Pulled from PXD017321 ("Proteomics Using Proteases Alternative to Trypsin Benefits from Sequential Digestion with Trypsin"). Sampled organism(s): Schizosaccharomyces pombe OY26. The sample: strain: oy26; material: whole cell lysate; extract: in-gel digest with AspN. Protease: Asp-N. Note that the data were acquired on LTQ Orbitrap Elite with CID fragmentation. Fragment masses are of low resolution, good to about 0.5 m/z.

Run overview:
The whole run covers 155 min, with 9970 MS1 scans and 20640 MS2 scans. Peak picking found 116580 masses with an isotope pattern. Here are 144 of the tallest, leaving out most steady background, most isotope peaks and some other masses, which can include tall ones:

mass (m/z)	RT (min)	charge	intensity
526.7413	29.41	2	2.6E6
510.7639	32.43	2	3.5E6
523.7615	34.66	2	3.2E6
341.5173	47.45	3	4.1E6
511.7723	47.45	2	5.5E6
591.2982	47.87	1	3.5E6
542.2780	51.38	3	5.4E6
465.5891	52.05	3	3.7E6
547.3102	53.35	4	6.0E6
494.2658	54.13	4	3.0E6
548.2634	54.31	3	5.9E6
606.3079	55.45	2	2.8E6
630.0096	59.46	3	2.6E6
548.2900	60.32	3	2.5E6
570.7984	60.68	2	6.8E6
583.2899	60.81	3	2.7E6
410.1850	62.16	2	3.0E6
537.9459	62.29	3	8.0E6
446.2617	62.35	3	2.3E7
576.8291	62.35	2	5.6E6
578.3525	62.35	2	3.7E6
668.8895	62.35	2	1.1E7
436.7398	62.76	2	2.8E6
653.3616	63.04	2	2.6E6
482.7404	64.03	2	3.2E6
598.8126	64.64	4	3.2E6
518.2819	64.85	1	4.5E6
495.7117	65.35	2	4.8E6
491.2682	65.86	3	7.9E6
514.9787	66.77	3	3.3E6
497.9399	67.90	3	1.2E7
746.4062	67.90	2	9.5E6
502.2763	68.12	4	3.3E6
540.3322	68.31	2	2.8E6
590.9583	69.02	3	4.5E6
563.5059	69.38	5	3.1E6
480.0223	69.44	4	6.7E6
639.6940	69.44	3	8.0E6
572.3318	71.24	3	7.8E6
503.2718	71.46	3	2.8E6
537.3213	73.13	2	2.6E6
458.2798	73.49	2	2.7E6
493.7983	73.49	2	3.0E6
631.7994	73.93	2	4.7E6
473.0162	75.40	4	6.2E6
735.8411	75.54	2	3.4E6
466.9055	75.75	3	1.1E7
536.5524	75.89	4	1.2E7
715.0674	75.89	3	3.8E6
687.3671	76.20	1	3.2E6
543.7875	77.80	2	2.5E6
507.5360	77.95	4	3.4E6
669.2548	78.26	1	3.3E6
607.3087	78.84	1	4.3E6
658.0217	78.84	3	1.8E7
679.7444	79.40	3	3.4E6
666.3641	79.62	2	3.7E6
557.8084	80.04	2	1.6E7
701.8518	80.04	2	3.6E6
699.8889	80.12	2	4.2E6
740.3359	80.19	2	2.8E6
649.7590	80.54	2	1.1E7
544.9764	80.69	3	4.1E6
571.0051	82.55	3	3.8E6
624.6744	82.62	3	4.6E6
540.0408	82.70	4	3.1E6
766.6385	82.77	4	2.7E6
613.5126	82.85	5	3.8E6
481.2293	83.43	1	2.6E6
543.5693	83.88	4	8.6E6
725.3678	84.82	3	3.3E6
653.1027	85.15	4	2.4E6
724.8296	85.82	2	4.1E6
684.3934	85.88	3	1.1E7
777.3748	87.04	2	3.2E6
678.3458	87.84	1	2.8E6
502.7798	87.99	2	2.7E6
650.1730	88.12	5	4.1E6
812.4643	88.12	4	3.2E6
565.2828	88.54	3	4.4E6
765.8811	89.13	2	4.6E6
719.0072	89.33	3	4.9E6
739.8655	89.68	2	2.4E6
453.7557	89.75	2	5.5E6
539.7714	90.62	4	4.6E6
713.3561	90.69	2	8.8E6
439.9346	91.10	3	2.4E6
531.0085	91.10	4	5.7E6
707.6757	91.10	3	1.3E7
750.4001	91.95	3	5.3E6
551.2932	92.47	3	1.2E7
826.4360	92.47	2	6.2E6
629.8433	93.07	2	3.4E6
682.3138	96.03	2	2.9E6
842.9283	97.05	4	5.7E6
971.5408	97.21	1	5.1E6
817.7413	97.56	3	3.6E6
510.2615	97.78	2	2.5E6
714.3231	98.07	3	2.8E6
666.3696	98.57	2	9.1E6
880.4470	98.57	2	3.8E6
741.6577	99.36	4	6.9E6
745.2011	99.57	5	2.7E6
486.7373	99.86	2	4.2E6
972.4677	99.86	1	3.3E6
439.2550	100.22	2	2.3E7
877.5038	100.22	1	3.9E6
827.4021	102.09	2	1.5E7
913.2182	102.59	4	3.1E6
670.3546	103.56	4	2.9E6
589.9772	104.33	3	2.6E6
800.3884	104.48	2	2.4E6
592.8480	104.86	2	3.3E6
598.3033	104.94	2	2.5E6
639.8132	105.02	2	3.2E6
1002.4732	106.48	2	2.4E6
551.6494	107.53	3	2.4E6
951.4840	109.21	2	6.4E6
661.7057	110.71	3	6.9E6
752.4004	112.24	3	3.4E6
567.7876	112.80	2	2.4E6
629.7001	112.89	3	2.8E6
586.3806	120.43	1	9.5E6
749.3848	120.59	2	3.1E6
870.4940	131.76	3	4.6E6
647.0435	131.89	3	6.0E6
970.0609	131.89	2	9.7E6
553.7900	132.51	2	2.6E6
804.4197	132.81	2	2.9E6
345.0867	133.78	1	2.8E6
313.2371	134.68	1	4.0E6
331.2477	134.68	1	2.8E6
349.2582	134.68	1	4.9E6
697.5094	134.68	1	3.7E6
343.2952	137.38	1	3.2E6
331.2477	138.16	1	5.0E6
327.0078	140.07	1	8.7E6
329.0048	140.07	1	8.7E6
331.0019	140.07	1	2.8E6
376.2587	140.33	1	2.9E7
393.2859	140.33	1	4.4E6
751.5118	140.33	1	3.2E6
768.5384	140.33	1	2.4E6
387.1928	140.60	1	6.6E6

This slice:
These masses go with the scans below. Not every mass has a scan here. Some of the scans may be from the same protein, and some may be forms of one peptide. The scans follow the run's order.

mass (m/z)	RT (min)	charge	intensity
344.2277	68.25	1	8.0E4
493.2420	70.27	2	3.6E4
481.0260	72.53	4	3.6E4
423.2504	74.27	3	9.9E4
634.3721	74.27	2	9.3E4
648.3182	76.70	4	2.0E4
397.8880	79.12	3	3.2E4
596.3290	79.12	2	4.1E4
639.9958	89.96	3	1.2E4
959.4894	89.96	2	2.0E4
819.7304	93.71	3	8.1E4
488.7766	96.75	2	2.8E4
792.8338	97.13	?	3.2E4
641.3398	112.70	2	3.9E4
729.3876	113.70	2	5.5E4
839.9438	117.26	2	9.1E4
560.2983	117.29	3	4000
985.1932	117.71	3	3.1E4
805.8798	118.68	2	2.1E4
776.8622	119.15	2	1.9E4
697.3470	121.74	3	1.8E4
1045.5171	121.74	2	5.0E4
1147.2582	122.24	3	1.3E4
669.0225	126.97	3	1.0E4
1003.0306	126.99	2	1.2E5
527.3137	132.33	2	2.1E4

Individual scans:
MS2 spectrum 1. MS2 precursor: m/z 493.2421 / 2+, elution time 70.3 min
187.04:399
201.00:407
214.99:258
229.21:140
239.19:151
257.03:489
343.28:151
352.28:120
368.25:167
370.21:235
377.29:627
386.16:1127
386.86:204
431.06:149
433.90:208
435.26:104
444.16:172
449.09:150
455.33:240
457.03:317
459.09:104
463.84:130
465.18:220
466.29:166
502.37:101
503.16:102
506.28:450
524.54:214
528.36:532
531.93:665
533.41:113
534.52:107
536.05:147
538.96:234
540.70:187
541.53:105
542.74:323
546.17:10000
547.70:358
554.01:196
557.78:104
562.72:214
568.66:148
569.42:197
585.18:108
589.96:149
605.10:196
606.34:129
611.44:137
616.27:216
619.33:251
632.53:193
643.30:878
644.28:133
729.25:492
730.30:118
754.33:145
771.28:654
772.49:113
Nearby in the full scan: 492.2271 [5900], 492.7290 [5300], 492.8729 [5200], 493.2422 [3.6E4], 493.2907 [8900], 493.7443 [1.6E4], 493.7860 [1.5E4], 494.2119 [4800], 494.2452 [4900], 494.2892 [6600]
Proposed peptide: DVQC(cam)LIHT
How sure: 99%
Fragment assignments: 257.03 y2 +HT | 370.21 y3 +I | 643.30 y5 +C(cam)L | 771.28 y6 +Q | 386.16 y6++ | 214.99 b2 +DV | 616.27 b5 +QC(cam)L | 729.25 b6 +I | 465.18 y4-H2O | 187.04 a2 | 644.28 y5 isotope | 730.30 b6 isotope

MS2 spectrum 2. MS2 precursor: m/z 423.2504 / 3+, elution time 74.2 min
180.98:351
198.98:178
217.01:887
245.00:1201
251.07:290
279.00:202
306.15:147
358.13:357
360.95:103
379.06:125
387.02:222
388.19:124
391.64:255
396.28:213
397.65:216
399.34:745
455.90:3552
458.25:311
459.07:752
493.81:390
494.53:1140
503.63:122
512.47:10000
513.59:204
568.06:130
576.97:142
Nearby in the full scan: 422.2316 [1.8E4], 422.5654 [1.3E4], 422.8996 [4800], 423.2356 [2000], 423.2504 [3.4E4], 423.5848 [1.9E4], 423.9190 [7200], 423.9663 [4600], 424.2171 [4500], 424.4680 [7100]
Proposed peptide: DELIRLNPGLK
How sure: 90%
Fragment assignments: 399.34 y7++ | 455.90 y8++ +I | 512.47 y9++ +L | 245.00 b2 +DE | 358.13 b3 +L | 396.28 y4-H2O | 217.01 a2

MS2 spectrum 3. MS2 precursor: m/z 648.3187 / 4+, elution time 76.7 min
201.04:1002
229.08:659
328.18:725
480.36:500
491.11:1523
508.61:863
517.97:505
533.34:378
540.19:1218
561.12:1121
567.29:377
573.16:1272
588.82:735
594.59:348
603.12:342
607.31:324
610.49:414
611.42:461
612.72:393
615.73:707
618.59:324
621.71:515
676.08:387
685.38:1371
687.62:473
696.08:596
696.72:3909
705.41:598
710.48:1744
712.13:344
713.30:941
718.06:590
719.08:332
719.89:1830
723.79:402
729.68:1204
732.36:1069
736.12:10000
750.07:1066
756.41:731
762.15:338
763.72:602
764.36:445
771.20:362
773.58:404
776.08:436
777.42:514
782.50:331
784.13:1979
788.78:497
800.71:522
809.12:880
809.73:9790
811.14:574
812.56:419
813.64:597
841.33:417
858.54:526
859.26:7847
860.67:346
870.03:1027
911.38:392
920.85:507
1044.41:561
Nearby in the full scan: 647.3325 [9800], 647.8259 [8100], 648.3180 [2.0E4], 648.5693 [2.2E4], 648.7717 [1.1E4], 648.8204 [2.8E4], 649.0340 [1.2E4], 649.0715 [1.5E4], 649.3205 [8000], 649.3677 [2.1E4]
Proposed peptide: DRPIQVGSHYHFIETNEKLC(cam)F
How sure: 90%
Fragment assignments: 567.29 y4 | 696.72 y5 +E | 911.38 y7 +TN | 610.49 b5 | 776.08 b13++ | 809.12 b20+++ | 710.48 b12-H2O++ or y11-H2O++

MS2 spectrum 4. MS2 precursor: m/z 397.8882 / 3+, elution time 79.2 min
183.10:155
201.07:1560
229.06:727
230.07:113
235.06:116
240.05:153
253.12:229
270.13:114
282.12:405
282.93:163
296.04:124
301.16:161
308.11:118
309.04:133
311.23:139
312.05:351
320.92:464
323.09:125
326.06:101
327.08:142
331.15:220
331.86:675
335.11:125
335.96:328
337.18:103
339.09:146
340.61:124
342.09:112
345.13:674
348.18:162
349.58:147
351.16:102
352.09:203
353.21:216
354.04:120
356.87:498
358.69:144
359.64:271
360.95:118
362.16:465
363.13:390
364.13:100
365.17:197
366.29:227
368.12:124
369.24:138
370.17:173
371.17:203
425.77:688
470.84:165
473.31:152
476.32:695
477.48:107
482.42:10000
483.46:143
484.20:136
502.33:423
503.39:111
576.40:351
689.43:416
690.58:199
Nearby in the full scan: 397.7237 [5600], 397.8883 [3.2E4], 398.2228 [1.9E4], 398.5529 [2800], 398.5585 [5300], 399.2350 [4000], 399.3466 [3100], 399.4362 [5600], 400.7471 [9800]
Proposed peptide: DLIRSMLRST
How sure: 98%
Fragment assignments: 476.32 y4 | 425.77 y7++ +RSM | 482.42 y8++ +I | 229.06 b2 +DL | 345.13 y3-H2O | 201.07 a2 | 477.48 y4 isotope

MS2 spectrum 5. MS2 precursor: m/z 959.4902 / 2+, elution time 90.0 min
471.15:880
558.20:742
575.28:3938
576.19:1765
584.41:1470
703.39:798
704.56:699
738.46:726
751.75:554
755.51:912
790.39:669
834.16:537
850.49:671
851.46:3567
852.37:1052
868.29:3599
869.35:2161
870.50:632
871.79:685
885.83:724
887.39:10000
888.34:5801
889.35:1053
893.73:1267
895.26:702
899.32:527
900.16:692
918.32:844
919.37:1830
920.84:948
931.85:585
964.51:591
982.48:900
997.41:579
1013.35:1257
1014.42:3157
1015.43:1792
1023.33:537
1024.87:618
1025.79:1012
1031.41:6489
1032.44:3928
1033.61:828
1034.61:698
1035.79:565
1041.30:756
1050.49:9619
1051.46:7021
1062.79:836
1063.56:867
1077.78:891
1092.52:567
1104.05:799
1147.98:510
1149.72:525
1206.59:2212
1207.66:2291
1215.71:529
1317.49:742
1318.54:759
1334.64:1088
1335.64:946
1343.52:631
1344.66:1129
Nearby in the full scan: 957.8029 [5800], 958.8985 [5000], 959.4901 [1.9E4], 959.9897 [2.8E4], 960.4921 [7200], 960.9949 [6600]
Proposed peptide: DINQIQGVYPSKPPFTN
How sure: 99%
Fragment assignments: 575.28 y5 | 703.39 y6 +K | 790.39 y7 +S | 887.39 y8 +P | 1050.49 y9 +Y | 1206.59 y11 +GV | 1334.64 y12 +Q | 471.15 b4 | 584.41 b5 +I | 868.29 b8 +QGV | 1031.41 b9 +Y | 1215.71 b11 +PS | 1343.52 b12 +K | 558.20 y5-NH3 | 850.49 b8-H2O | 1014.42 b9-NH3 | 576.19 y5 isotope | 869.35 b8 isotope | 888.34 y8 isotope | 1015.43 b9-NH3 isotope | 1032.44 b9 isotope | 1051.46 y9 isotope | 1335.64 y12 isotope

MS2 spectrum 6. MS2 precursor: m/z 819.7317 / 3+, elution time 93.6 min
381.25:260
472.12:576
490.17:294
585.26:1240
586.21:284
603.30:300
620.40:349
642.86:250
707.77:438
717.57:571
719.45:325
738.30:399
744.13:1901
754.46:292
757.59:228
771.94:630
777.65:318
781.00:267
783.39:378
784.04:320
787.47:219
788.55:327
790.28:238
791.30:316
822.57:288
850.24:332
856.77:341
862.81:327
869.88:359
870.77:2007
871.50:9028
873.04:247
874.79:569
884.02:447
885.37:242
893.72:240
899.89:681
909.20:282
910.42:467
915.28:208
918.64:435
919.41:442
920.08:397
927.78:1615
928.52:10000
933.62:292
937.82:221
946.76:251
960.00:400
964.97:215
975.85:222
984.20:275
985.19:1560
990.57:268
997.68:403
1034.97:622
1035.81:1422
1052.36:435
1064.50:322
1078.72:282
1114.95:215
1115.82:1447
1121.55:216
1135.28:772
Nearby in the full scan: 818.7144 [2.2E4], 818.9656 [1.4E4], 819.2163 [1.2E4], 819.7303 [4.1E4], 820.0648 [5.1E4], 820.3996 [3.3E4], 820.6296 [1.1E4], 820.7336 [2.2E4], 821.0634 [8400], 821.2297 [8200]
Proposed peptide: DIC(cam)TINPPYVYGPPIHPMKNM
How sure: 99%
Fragment assignments: 620.40 y5 | 1064.50 y9 | 1121.55 y10 +G | 642.86 y11++ +Y | 927.78 y16++ | 744.13 y19+++ +C(cam)TI | 490.17 b4 | 585.26 b5-H2O | 870.77 y15++ or y7 | 586.21 b5-H2O isotope

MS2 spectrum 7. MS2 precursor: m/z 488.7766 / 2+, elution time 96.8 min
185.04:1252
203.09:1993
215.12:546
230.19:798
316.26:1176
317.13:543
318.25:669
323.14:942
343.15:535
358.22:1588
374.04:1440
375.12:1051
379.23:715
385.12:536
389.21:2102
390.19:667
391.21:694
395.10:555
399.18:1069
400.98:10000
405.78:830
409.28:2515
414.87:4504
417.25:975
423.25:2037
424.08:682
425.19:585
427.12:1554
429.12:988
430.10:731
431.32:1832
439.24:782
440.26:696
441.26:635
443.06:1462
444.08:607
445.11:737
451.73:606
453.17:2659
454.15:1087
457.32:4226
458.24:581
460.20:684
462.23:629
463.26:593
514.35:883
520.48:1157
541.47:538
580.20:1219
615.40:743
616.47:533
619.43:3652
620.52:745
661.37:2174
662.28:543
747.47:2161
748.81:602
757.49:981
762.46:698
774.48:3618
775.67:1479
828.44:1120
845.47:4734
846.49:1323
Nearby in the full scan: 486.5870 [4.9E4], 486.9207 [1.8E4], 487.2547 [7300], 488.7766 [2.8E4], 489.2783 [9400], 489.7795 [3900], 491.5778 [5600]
Proposed peptide: DNKVGFLAL
How sure: 99%
Fragment assignments: 203.09 y2 +AL | 316.26 y3 +L | 520.48 y5 +GF | 619.43 y6 +V | 747.47 y7 +K | 431.32 y8++ +N | 230.19 b2 +DN | 358.22 b3 +K | 457.32 b4 +V | 514.35 b5 +G | 661.37 b6 +F | 774.48 b7 +L | 845.47 b8 +A | 439.24 b4-H2O | 757.49 b7-NH3 | 828.44 b8-NH3 | 458.24 b4 isotope | 620.52 y6 isotope | 662.28 b6 isotope | 775.67 b7 isotope | 846.49 b8 isotope

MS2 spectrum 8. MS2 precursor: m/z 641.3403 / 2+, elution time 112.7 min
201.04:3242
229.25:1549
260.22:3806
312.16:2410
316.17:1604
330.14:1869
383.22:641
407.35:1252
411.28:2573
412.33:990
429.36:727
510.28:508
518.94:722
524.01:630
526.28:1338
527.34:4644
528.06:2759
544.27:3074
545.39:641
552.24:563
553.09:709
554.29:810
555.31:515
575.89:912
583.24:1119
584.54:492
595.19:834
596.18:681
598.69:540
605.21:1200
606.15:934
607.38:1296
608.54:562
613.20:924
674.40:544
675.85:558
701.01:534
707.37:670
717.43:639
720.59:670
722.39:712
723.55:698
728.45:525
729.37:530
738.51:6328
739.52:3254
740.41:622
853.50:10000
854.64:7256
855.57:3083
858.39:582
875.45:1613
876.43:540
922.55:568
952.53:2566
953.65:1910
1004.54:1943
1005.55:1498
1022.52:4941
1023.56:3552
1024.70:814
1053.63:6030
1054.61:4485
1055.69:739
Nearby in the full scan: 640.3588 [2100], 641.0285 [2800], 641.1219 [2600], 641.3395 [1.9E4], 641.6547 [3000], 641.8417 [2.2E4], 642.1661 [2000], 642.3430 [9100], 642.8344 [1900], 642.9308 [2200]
Proposed peptide: DITVDPSFFKL
How sure: 99%
Fragment assignments: 260.22 y2 +KL | 407.35 y3 +F | 554.29 y4 +F | 738.51 y6 +PS | 853.50 y7 +D | 952.53 y8 +V | 1053.63 y9 +T | 527.34 y9++ | 229.25 b2 +DI | 330.14 b3 +T | 429.36 b4 +V | 544.27 b5 +D | 728.45 b7 +PS | 875.45 b8 +F | 1022.52 b9 +F | 575.89 b10++ +K | 720.59 y6-H2O | 312.16 b3-H2O | 411.28 b4-H2O | 526.28 b5-H2O | 858.39 b8-NH3 | 1004.54 b9-H2O | 201.04 a2 | 412.33 b4-H2O isotope | 545.39 b5 isotope | 739.52 y6 isotope | 876.43 b8 isotope | 953.65 y8 isotope | 1005.55 b9-H2O isotope | 1023.56 b9 isotope | 1054.61 y9 isotope

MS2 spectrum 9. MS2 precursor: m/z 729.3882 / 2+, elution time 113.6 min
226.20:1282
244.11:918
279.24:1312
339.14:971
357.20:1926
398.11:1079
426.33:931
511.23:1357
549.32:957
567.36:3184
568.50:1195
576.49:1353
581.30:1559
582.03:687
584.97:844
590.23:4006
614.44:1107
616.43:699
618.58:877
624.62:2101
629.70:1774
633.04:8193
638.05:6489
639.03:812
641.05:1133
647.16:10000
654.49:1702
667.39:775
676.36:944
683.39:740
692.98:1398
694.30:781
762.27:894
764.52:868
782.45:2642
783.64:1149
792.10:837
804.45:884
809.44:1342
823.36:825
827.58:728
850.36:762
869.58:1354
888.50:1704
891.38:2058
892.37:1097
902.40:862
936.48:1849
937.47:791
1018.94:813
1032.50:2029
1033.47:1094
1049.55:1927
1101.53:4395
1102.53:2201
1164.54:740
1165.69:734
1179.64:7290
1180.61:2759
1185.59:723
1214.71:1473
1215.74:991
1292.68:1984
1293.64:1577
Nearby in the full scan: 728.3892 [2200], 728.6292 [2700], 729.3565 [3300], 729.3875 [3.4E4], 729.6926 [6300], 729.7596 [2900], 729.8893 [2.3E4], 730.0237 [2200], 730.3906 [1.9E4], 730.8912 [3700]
Proposed peptide: DKLPLSQSYFIF
How sure: 99%
Fragment assignments: 279.24 y2 +IF | 676.36 y5 +SYF | 804.45 y6 +Q | 891.38 y7 +S | 1101.53 y9 +PL | 1214.71 y10 +L | 244.11 b2 +DK | 357.20 b3 +L | 567.36 b5 +PL | 654.49 b6 +S | 782.45 b7 +Q | 869.58 b8 +S | 1032.50 b9 +Y | 1179.64 b10 +F | 590.23 b10++ | 1292.68 b11 +I | 647.16 b11++ | 226.20 b2-H2O | 339.14 b3-H2O | 549.32 b5-H2O | 764.52 b7-H2O | 426.33 y3 or a4 | 568.50 b5 isotope | 783.64 b7 isotope | 892.37 y7 isotope | 1033.47 b9 isotope | 1102.53 y9 isotope | 1180.61 b10 isotope | 1215.74 y10 isotope | 1293.64 b11 isotope

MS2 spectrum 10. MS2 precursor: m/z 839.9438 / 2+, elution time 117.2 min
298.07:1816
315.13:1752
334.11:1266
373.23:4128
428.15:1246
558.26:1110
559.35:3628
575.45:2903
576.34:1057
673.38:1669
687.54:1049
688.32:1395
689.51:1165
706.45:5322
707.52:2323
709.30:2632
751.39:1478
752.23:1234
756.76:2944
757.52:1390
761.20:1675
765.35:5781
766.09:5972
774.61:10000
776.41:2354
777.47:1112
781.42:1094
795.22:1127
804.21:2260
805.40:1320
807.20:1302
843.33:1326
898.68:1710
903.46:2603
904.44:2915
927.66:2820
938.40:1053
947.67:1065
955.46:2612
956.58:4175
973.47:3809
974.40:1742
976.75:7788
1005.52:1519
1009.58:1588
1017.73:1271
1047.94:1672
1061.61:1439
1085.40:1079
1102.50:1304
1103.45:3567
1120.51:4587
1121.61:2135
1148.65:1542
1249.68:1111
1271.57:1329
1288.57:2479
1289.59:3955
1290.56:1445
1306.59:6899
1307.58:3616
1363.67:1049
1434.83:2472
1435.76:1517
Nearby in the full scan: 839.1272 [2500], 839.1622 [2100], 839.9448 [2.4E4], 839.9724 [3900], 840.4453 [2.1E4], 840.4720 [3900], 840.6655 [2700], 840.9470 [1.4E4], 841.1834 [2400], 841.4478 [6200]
Proposed peptide: DSLNTSNQIFWKLI
How sure: 99%
Fragment assignments: 373.23 y3 +KLI | 559.35 y4 +W | 706.45 y5 +F | 947.67 y7 +QI | 1061.61 y8 +N | 1148.65 y9 +S | 1249.68 y10 +T | 1363.67 y11 +N | 973.47 b9 | 1120.51 b10 +F | 1306.59 b11 +W | 1434.83 b12 +K | 774.61 b13++ +L | 688.32 y5-H2O | 298.07 b3-H2O | 843.33 b8-NH3 | 955.46 b9-H2O | 1102.50 b10-H2O | 1103.45 b10-NH3 | 1288.57 b11-H2O | 1289.59 b11-NH3 | 707.52 y5 isotope | 974.40 b9 isotope | 1121.61 b10 isotope | 1290.56 b11-NH3 isotope | 1307.58 b11 isotope | 1435.76 b12 isotope

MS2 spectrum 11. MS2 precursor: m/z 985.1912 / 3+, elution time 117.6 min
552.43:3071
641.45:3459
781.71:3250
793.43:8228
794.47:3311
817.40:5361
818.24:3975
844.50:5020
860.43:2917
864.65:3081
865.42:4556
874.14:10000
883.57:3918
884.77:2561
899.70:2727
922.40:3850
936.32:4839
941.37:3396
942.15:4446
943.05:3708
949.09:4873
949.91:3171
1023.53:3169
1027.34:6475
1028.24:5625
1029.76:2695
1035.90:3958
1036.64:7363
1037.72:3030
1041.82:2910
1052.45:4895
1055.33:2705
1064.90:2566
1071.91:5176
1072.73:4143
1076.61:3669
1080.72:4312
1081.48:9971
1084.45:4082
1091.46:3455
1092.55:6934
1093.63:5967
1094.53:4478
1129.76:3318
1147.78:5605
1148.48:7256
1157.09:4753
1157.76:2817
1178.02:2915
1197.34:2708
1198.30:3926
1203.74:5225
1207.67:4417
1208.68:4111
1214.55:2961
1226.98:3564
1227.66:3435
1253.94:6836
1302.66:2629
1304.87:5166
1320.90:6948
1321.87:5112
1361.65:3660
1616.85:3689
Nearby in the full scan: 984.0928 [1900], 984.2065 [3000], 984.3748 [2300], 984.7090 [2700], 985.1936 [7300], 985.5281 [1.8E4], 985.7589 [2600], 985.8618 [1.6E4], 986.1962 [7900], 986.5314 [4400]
Proposed peptide: DIISLVQNPNILPSSTNPTRPFTTNTL
How sure: 90%
Fragment assignments: 793.43 y7 | 1147.78 y10 +PTR | 817.40 y15++ | 874.14 y16++ +L | 1035.90 y19++ +PNI | 1157.09 y21++ +QN | 641.45 b6 | 883.57 b8 +QN | 1207.67 b11 +PNI | 1320.90 b12 +L | 1081.48 b20++ | 1129.76 b21++ +P | 1253.94 b23++ +FT | 1361.65 b25++ +TN | 1302.66 b12-H2O | 794.47 y7 isotope | 1208.68 b11 isotope | 1321.87 b12 isotope

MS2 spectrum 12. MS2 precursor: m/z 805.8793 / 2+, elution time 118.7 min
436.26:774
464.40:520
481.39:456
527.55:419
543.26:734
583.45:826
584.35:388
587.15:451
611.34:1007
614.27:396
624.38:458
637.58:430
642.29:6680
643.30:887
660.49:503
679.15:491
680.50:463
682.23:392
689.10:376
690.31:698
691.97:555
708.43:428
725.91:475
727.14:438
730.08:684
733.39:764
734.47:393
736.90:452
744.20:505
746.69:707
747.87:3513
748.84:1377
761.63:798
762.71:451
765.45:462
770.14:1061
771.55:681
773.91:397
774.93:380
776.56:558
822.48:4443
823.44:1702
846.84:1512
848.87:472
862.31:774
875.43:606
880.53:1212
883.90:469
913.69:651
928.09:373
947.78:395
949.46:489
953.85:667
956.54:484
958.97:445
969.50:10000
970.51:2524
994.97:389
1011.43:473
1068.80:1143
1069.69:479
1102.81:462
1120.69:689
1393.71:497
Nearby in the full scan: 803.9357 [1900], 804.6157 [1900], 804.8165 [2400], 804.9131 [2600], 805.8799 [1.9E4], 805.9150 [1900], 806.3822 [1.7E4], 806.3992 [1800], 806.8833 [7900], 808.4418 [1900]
Proposed peptide: DC(cam)PGLVFPSFATTQA
How sure: 90%
Fragment assignments: 822.48 y8 | 969.50 y9 +F | 543.26 b5 | 642.29 b6 +V | 1120.69 b10 | 1393.71 b13 +ATT | 708.43 y7-NH3 | 624.38 b6-H2O | 614.27 a6 | 643.30 b6 isotope | 823.44 y8 isotope | 970.51 y9 isotope

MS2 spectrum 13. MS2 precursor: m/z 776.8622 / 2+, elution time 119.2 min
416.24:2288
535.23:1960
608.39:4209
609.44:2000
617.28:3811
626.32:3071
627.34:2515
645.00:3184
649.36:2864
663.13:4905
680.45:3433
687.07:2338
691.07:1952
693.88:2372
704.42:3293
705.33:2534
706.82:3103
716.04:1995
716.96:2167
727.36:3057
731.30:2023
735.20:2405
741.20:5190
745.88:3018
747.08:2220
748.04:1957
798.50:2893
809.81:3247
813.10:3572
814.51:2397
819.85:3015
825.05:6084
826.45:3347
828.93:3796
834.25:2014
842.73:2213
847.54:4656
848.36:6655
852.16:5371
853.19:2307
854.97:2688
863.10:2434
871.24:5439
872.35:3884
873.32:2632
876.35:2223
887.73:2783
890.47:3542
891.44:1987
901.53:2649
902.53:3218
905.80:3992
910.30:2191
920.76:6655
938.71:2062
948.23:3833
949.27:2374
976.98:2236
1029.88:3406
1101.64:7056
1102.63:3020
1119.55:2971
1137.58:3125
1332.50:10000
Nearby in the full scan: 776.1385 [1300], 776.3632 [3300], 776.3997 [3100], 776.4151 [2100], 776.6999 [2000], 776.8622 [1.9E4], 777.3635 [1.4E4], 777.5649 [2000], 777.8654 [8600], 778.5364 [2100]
Proposed peptide: DWNPITYEEALTT
How sure: 90%
Fragment assignments: 663.13 y6 | 826.45 y7 +Y | 1137.58 y10 +PIT | 416.24 b3 +DWN | 626.32 b5 +PI | 727.36 b6 +T | 890.47 b7 +Y | 1332.50 b11 | 1119.55 y10-H2O | 891.44 b7 isotope

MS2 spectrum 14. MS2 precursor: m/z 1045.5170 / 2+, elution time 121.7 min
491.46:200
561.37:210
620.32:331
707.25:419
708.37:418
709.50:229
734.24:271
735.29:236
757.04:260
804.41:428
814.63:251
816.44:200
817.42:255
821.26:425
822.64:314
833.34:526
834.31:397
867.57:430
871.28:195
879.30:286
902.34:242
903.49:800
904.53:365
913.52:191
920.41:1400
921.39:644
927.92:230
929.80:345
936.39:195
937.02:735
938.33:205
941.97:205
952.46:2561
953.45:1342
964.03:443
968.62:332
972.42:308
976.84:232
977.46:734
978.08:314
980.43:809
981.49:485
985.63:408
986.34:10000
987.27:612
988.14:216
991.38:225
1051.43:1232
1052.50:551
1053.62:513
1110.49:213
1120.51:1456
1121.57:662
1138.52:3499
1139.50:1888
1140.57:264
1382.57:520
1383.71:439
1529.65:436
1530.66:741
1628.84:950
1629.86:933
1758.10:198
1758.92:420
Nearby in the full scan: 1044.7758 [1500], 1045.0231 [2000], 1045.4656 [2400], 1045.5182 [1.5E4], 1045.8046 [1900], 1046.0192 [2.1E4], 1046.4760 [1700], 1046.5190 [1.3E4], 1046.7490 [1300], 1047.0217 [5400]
Proposed peptide: DVELIC(cam)HIASPFFVENVT
How sure: 98%
Fragment assignments: 561.37 y5 | 952.46 y8 +PFF | 817.42 y14++ | 980.43 b8 | 1051.43 b9 +A | 1138.52 b10 +S | 1382.57 b12 +PF | 1529.65 b13 +F | 1628.84 b14 +V | 986.34 b17++ +ENV | 1120.51 b10-H2O | 953.45 y8 isotope | 981.49 b8 isotope | 1052.50 b9 isotope | 1121.57 b10-H2O isotope | 1139.50 b10 isotope | 1383.71 b12 isotope | 1629.86 b14 isotope

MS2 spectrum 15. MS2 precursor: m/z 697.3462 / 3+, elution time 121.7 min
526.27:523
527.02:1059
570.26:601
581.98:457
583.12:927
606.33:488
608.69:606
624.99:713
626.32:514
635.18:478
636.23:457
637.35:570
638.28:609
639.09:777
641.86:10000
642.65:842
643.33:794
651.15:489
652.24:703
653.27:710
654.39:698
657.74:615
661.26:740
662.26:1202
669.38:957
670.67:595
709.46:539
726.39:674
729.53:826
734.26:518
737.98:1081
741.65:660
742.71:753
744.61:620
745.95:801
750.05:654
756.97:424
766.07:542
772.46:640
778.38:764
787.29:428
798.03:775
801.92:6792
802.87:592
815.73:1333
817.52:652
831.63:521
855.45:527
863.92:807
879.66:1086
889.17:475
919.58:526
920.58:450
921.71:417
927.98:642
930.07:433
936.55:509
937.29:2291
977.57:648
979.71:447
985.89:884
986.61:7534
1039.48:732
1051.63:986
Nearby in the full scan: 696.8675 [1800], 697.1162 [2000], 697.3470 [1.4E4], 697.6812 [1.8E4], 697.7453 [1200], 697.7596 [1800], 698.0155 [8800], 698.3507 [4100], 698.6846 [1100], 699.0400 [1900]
Proposed peptide: DVELIC(cam)HIASPFFVENVT
How sure: 90%
Fragment assignments: 855.45 y7 | 1039.48 y9 +SP | 1051.63 b9 | 879.66 b15++ | 985.89 b17++ +NV

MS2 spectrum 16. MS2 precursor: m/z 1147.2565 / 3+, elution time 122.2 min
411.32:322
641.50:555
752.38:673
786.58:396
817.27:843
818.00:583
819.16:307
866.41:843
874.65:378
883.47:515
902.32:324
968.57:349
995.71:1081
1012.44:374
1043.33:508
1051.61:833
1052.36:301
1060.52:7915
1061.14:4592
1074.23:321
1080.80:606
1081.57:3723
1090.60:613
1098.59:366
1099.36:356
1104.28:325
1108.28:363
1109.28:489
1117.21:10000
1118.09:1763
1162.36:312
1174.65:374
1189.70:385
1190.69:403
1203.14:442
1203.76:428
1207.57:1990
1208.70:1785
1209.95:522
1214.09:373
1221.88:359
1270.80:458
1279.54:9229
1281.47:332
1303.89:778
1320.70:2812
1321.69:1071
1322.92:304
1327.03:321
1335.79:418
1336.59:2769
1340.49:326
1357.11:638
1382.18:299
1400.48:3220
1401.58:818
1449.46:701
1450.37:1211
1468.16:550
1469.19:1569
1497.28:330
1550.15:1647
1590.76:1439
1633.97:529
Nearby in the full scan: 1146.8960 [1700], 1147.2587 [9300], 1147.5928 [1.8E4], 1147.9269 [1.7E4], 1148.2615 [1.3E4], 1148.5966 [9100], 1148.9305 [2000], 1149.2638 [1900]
Against scan 11, the neutral mass is about 486.20 Da heavier. The peaks in common include scan 11's b6, b8, b11, b12 and b20++. Shifted by that mass, divided by the ion's charge: that scan's y7 to 1279.54 (y11 here), y15++ to 1060.52 (y19++ here), y16++ to 1117.21 (y20++ here), y21++ to 1400.48 (y25++ here).
Proposed peptide: DIISLVQNPNILPSSTNPTRPFTTNTLDEEL
How sure: 99%
Fragment assignments: 1279.54 y11 | 817.27 y14++ +PTR | 874.65 y15++ +N | 968.57 y17++ +ST | 1060.52 y19++ +PS | 1117.21 y20++ +L | 1336.59 y24++ | 1400.48 y25++ +Q | 1550.15 y28++ +SLV | 641.50 b6 | 883.47 b8 +QN | 1207.57 b11 +PNI | 1320.70 b12 +L | 1081.57 b20++ | 1203.14 b22++ +PF | 1468.16 b27++ | 1590.76 b29++ +DE | 1051.61 y19-H2O++ | 752.38 b7-NH3 | 866.41 b8-NH3 | 1189.70 b11-H2O | 1190.69 b11-NH3 | 1208.70 b11 isotope | 1321.69 b12 isotope

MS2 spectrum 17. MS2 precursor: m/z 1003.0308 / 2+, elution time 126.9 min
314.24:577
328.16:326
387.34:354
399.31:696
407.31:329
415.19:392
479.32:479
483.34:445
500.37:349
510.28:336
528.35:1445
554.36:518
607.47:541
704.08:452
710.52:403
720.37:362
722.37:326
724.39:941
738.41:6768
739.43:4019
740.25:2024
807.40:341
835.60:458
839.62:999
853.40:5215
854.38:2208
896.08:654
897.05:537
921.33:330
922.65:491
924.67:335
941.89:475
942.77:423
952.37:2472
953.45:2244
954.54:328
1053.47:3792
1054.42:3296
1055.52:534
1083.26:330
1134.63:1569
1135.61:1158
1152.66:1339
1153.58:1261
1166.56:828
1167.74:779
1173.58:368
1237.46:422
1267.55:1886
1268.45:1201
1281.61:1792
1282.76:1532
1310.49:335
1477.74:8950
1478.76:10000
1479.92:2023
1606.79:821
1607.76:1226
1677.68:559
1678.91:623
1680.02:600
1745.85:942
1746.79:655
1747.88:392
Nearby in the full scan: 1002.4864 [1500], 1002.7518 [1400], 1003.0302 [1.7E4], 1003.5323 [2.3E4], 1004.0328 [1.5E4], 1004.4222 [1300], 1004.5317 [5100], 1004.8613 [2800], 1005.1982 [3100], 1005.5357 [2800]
Relative to scan 8, the neutral mass is about 723.38 Da heavier. Shared peaks include that scan's y3, y4, y6, y7 and y9. Moved by the same mass: that scan's b4 to 1152.66 (b11 here), b5 to 1267.55 (b12 here), b9 to 1745.85 (b16 here).
Proposed peptide: DVIAEPVDITVDPSFFKL
How sure: 99%
Fragment assignments: 407.31 y3 +FKL | 554.36 y4 +F | 738.41 y6 +PS | 853.40 y7 +D | 1053.47 y9 +TV | 1166.56 y10 +I | 1281.61 y11 +D | 1477.74 y13 +PV | 1606.79 y14 +E | 1677.68 y15 +A | 839.62 y15++ | 896.08 y16++ +I | 328.16 b3 +DVI | 399.31 b4 +A | 528.35 b5 +E | 724.39 b7 +PV | 1152.66 b11 | 1267.55 b12 +D | 1745.85 b16 | 720.37 y6-H2O | 510.28 b5-H2O | 1134.63 b11-H2O | 500.37 a5 | 952.37 b9 or y8 | 739.43 y6 isotope | 854.38 y7 isotope | 1135.61 b11-H2O isotope | 1268.45 b12 isotope | 1282.76 y11 isotope | 1478.76 y13 isotope | 1746.79 b16 isotope

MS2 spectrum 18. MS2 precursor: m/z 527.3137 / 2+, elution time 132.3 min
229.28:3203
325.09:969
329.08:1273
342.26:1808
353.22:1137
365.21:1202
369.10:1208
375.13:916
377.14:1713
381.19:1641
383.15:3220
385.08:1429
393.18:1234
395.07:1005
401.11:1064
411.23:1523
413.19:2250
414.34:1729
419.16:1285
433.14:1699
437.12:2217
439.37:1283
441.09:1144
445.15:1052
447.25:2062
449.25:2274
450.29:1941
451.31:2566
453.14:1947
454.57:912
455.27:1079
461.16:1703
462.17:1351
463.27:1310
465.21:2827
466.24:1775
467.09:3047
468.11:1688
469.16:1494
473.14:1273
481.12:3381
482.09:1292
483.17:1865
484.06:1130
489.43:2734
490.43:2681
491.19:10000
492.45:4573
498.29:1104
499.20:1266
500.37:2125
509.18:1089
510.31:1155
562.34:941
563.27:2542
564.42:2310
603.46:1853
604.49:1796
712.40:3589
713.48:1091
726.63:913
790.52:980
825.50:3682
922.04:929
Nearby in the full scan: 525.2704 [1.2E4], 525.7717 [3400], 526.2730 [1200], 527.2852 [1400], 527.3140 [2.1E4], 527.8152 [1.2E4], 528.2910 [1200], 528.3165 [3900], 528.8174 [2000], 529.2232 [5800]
Proposed peptide: DLVLDGVLPI
How sure: 85%
Fragment assignments: 342.26 y3 +LPI | 498.29 y5 +GV | 825.50 y8 +VLD | 712.40 b7 | 229.28 y2 or b2 | 713.48 b7 isotope

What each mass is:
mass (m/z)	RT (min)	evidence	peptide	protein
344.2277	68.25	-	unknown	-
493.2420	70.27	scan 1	DVQC(cam)LIHT	ure1
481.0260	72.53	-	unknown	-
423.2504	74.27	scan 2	DELIRLNPGLK	SPAC513.07
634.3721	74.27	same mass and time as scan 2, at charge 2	DELIRLNPGLK	SPAC513.07
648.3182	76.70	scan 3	DRPIQVGSHYHFIETNEKLC(cam)F	ure1
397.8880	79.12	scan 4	DLIRSMLRST	ure1
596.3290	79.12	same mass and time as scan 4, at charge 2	DLIRSMLRST	ure1
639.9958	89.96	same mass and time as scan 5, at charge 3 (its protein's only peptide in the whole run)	DINQIQGVYPSKPPFTN	etr1 (rests on one peptide)
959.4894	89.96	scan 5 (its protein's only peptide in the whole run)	DINQIQGVYPSKPPFTN	etr1 (rests on one peptide)
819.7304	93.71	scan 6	DIC(cam)TINPPYVYGPPIHPMKNM	SPAC513.07
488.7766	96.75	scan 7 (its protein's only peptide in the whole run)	DNKVGFLAL	ppe1 (rests on one peptide)
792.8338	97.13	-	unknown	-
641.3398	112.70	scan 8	DITVDPSFFKL	SPAC513.07
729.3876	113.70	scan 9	DKLPLSQSYFIF	ure1
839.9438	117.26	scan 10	DSLNTSNQIFWKLI	SPAC513.07
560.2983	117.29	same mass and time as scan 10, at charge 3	DSLNTSNQIFWKLI	SPAC513.07
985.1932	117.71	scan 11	DIISLVQNPNILPSSTNPTRPFTTNTL	ure1
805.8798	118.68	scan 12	DC(cam)PGLVFPSFATTQA	lsg1
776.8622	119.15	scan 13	DWNPITYEEALTT	SPAC513.07
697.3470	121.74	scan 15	DVELIC(cam)HIASPFFVENVT	SPAC513.07
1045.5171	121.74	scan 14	DVELIC(cam)HIASPFFVENVT	SPAC513.07
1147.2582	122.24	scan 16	DIISLVQNPNILPSSTNPTRPFTTNTLDEEL	ure1
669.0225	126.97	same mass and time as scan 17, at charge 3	DVIAEPVDITVDPSFFKL	SPAC513.07
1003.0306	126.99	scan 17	DVIAEPVDITVDPSFFKL	SPAC513.07
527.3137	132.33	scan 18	DLVLDGVLPI	lsg1

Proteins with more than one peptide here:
- Scans 1, 3, 4, 9, 11 and 16: 6 peptides of Urease (ure1, O00084). These scans cover residues 164-184, 445-454, 510-517, 553-583 and 824-835 of its 835 residues.
- Scans 2, 6, 8, 10, 13, 14, 15 and 17: 7 peptides of Putative uncharacterized oxidoreductase C513.07 (SPAC513.07, Q9UT59). These scans cover residues 41-51, 74-91, 147-159, 189-223 and 285-302 of its 336 residues.
- Scans 12 and 18: 2 peptides of Large subunit GTPase 1 (lsg1, Q10190). These scans cover residues 352-376 of its 616 residues.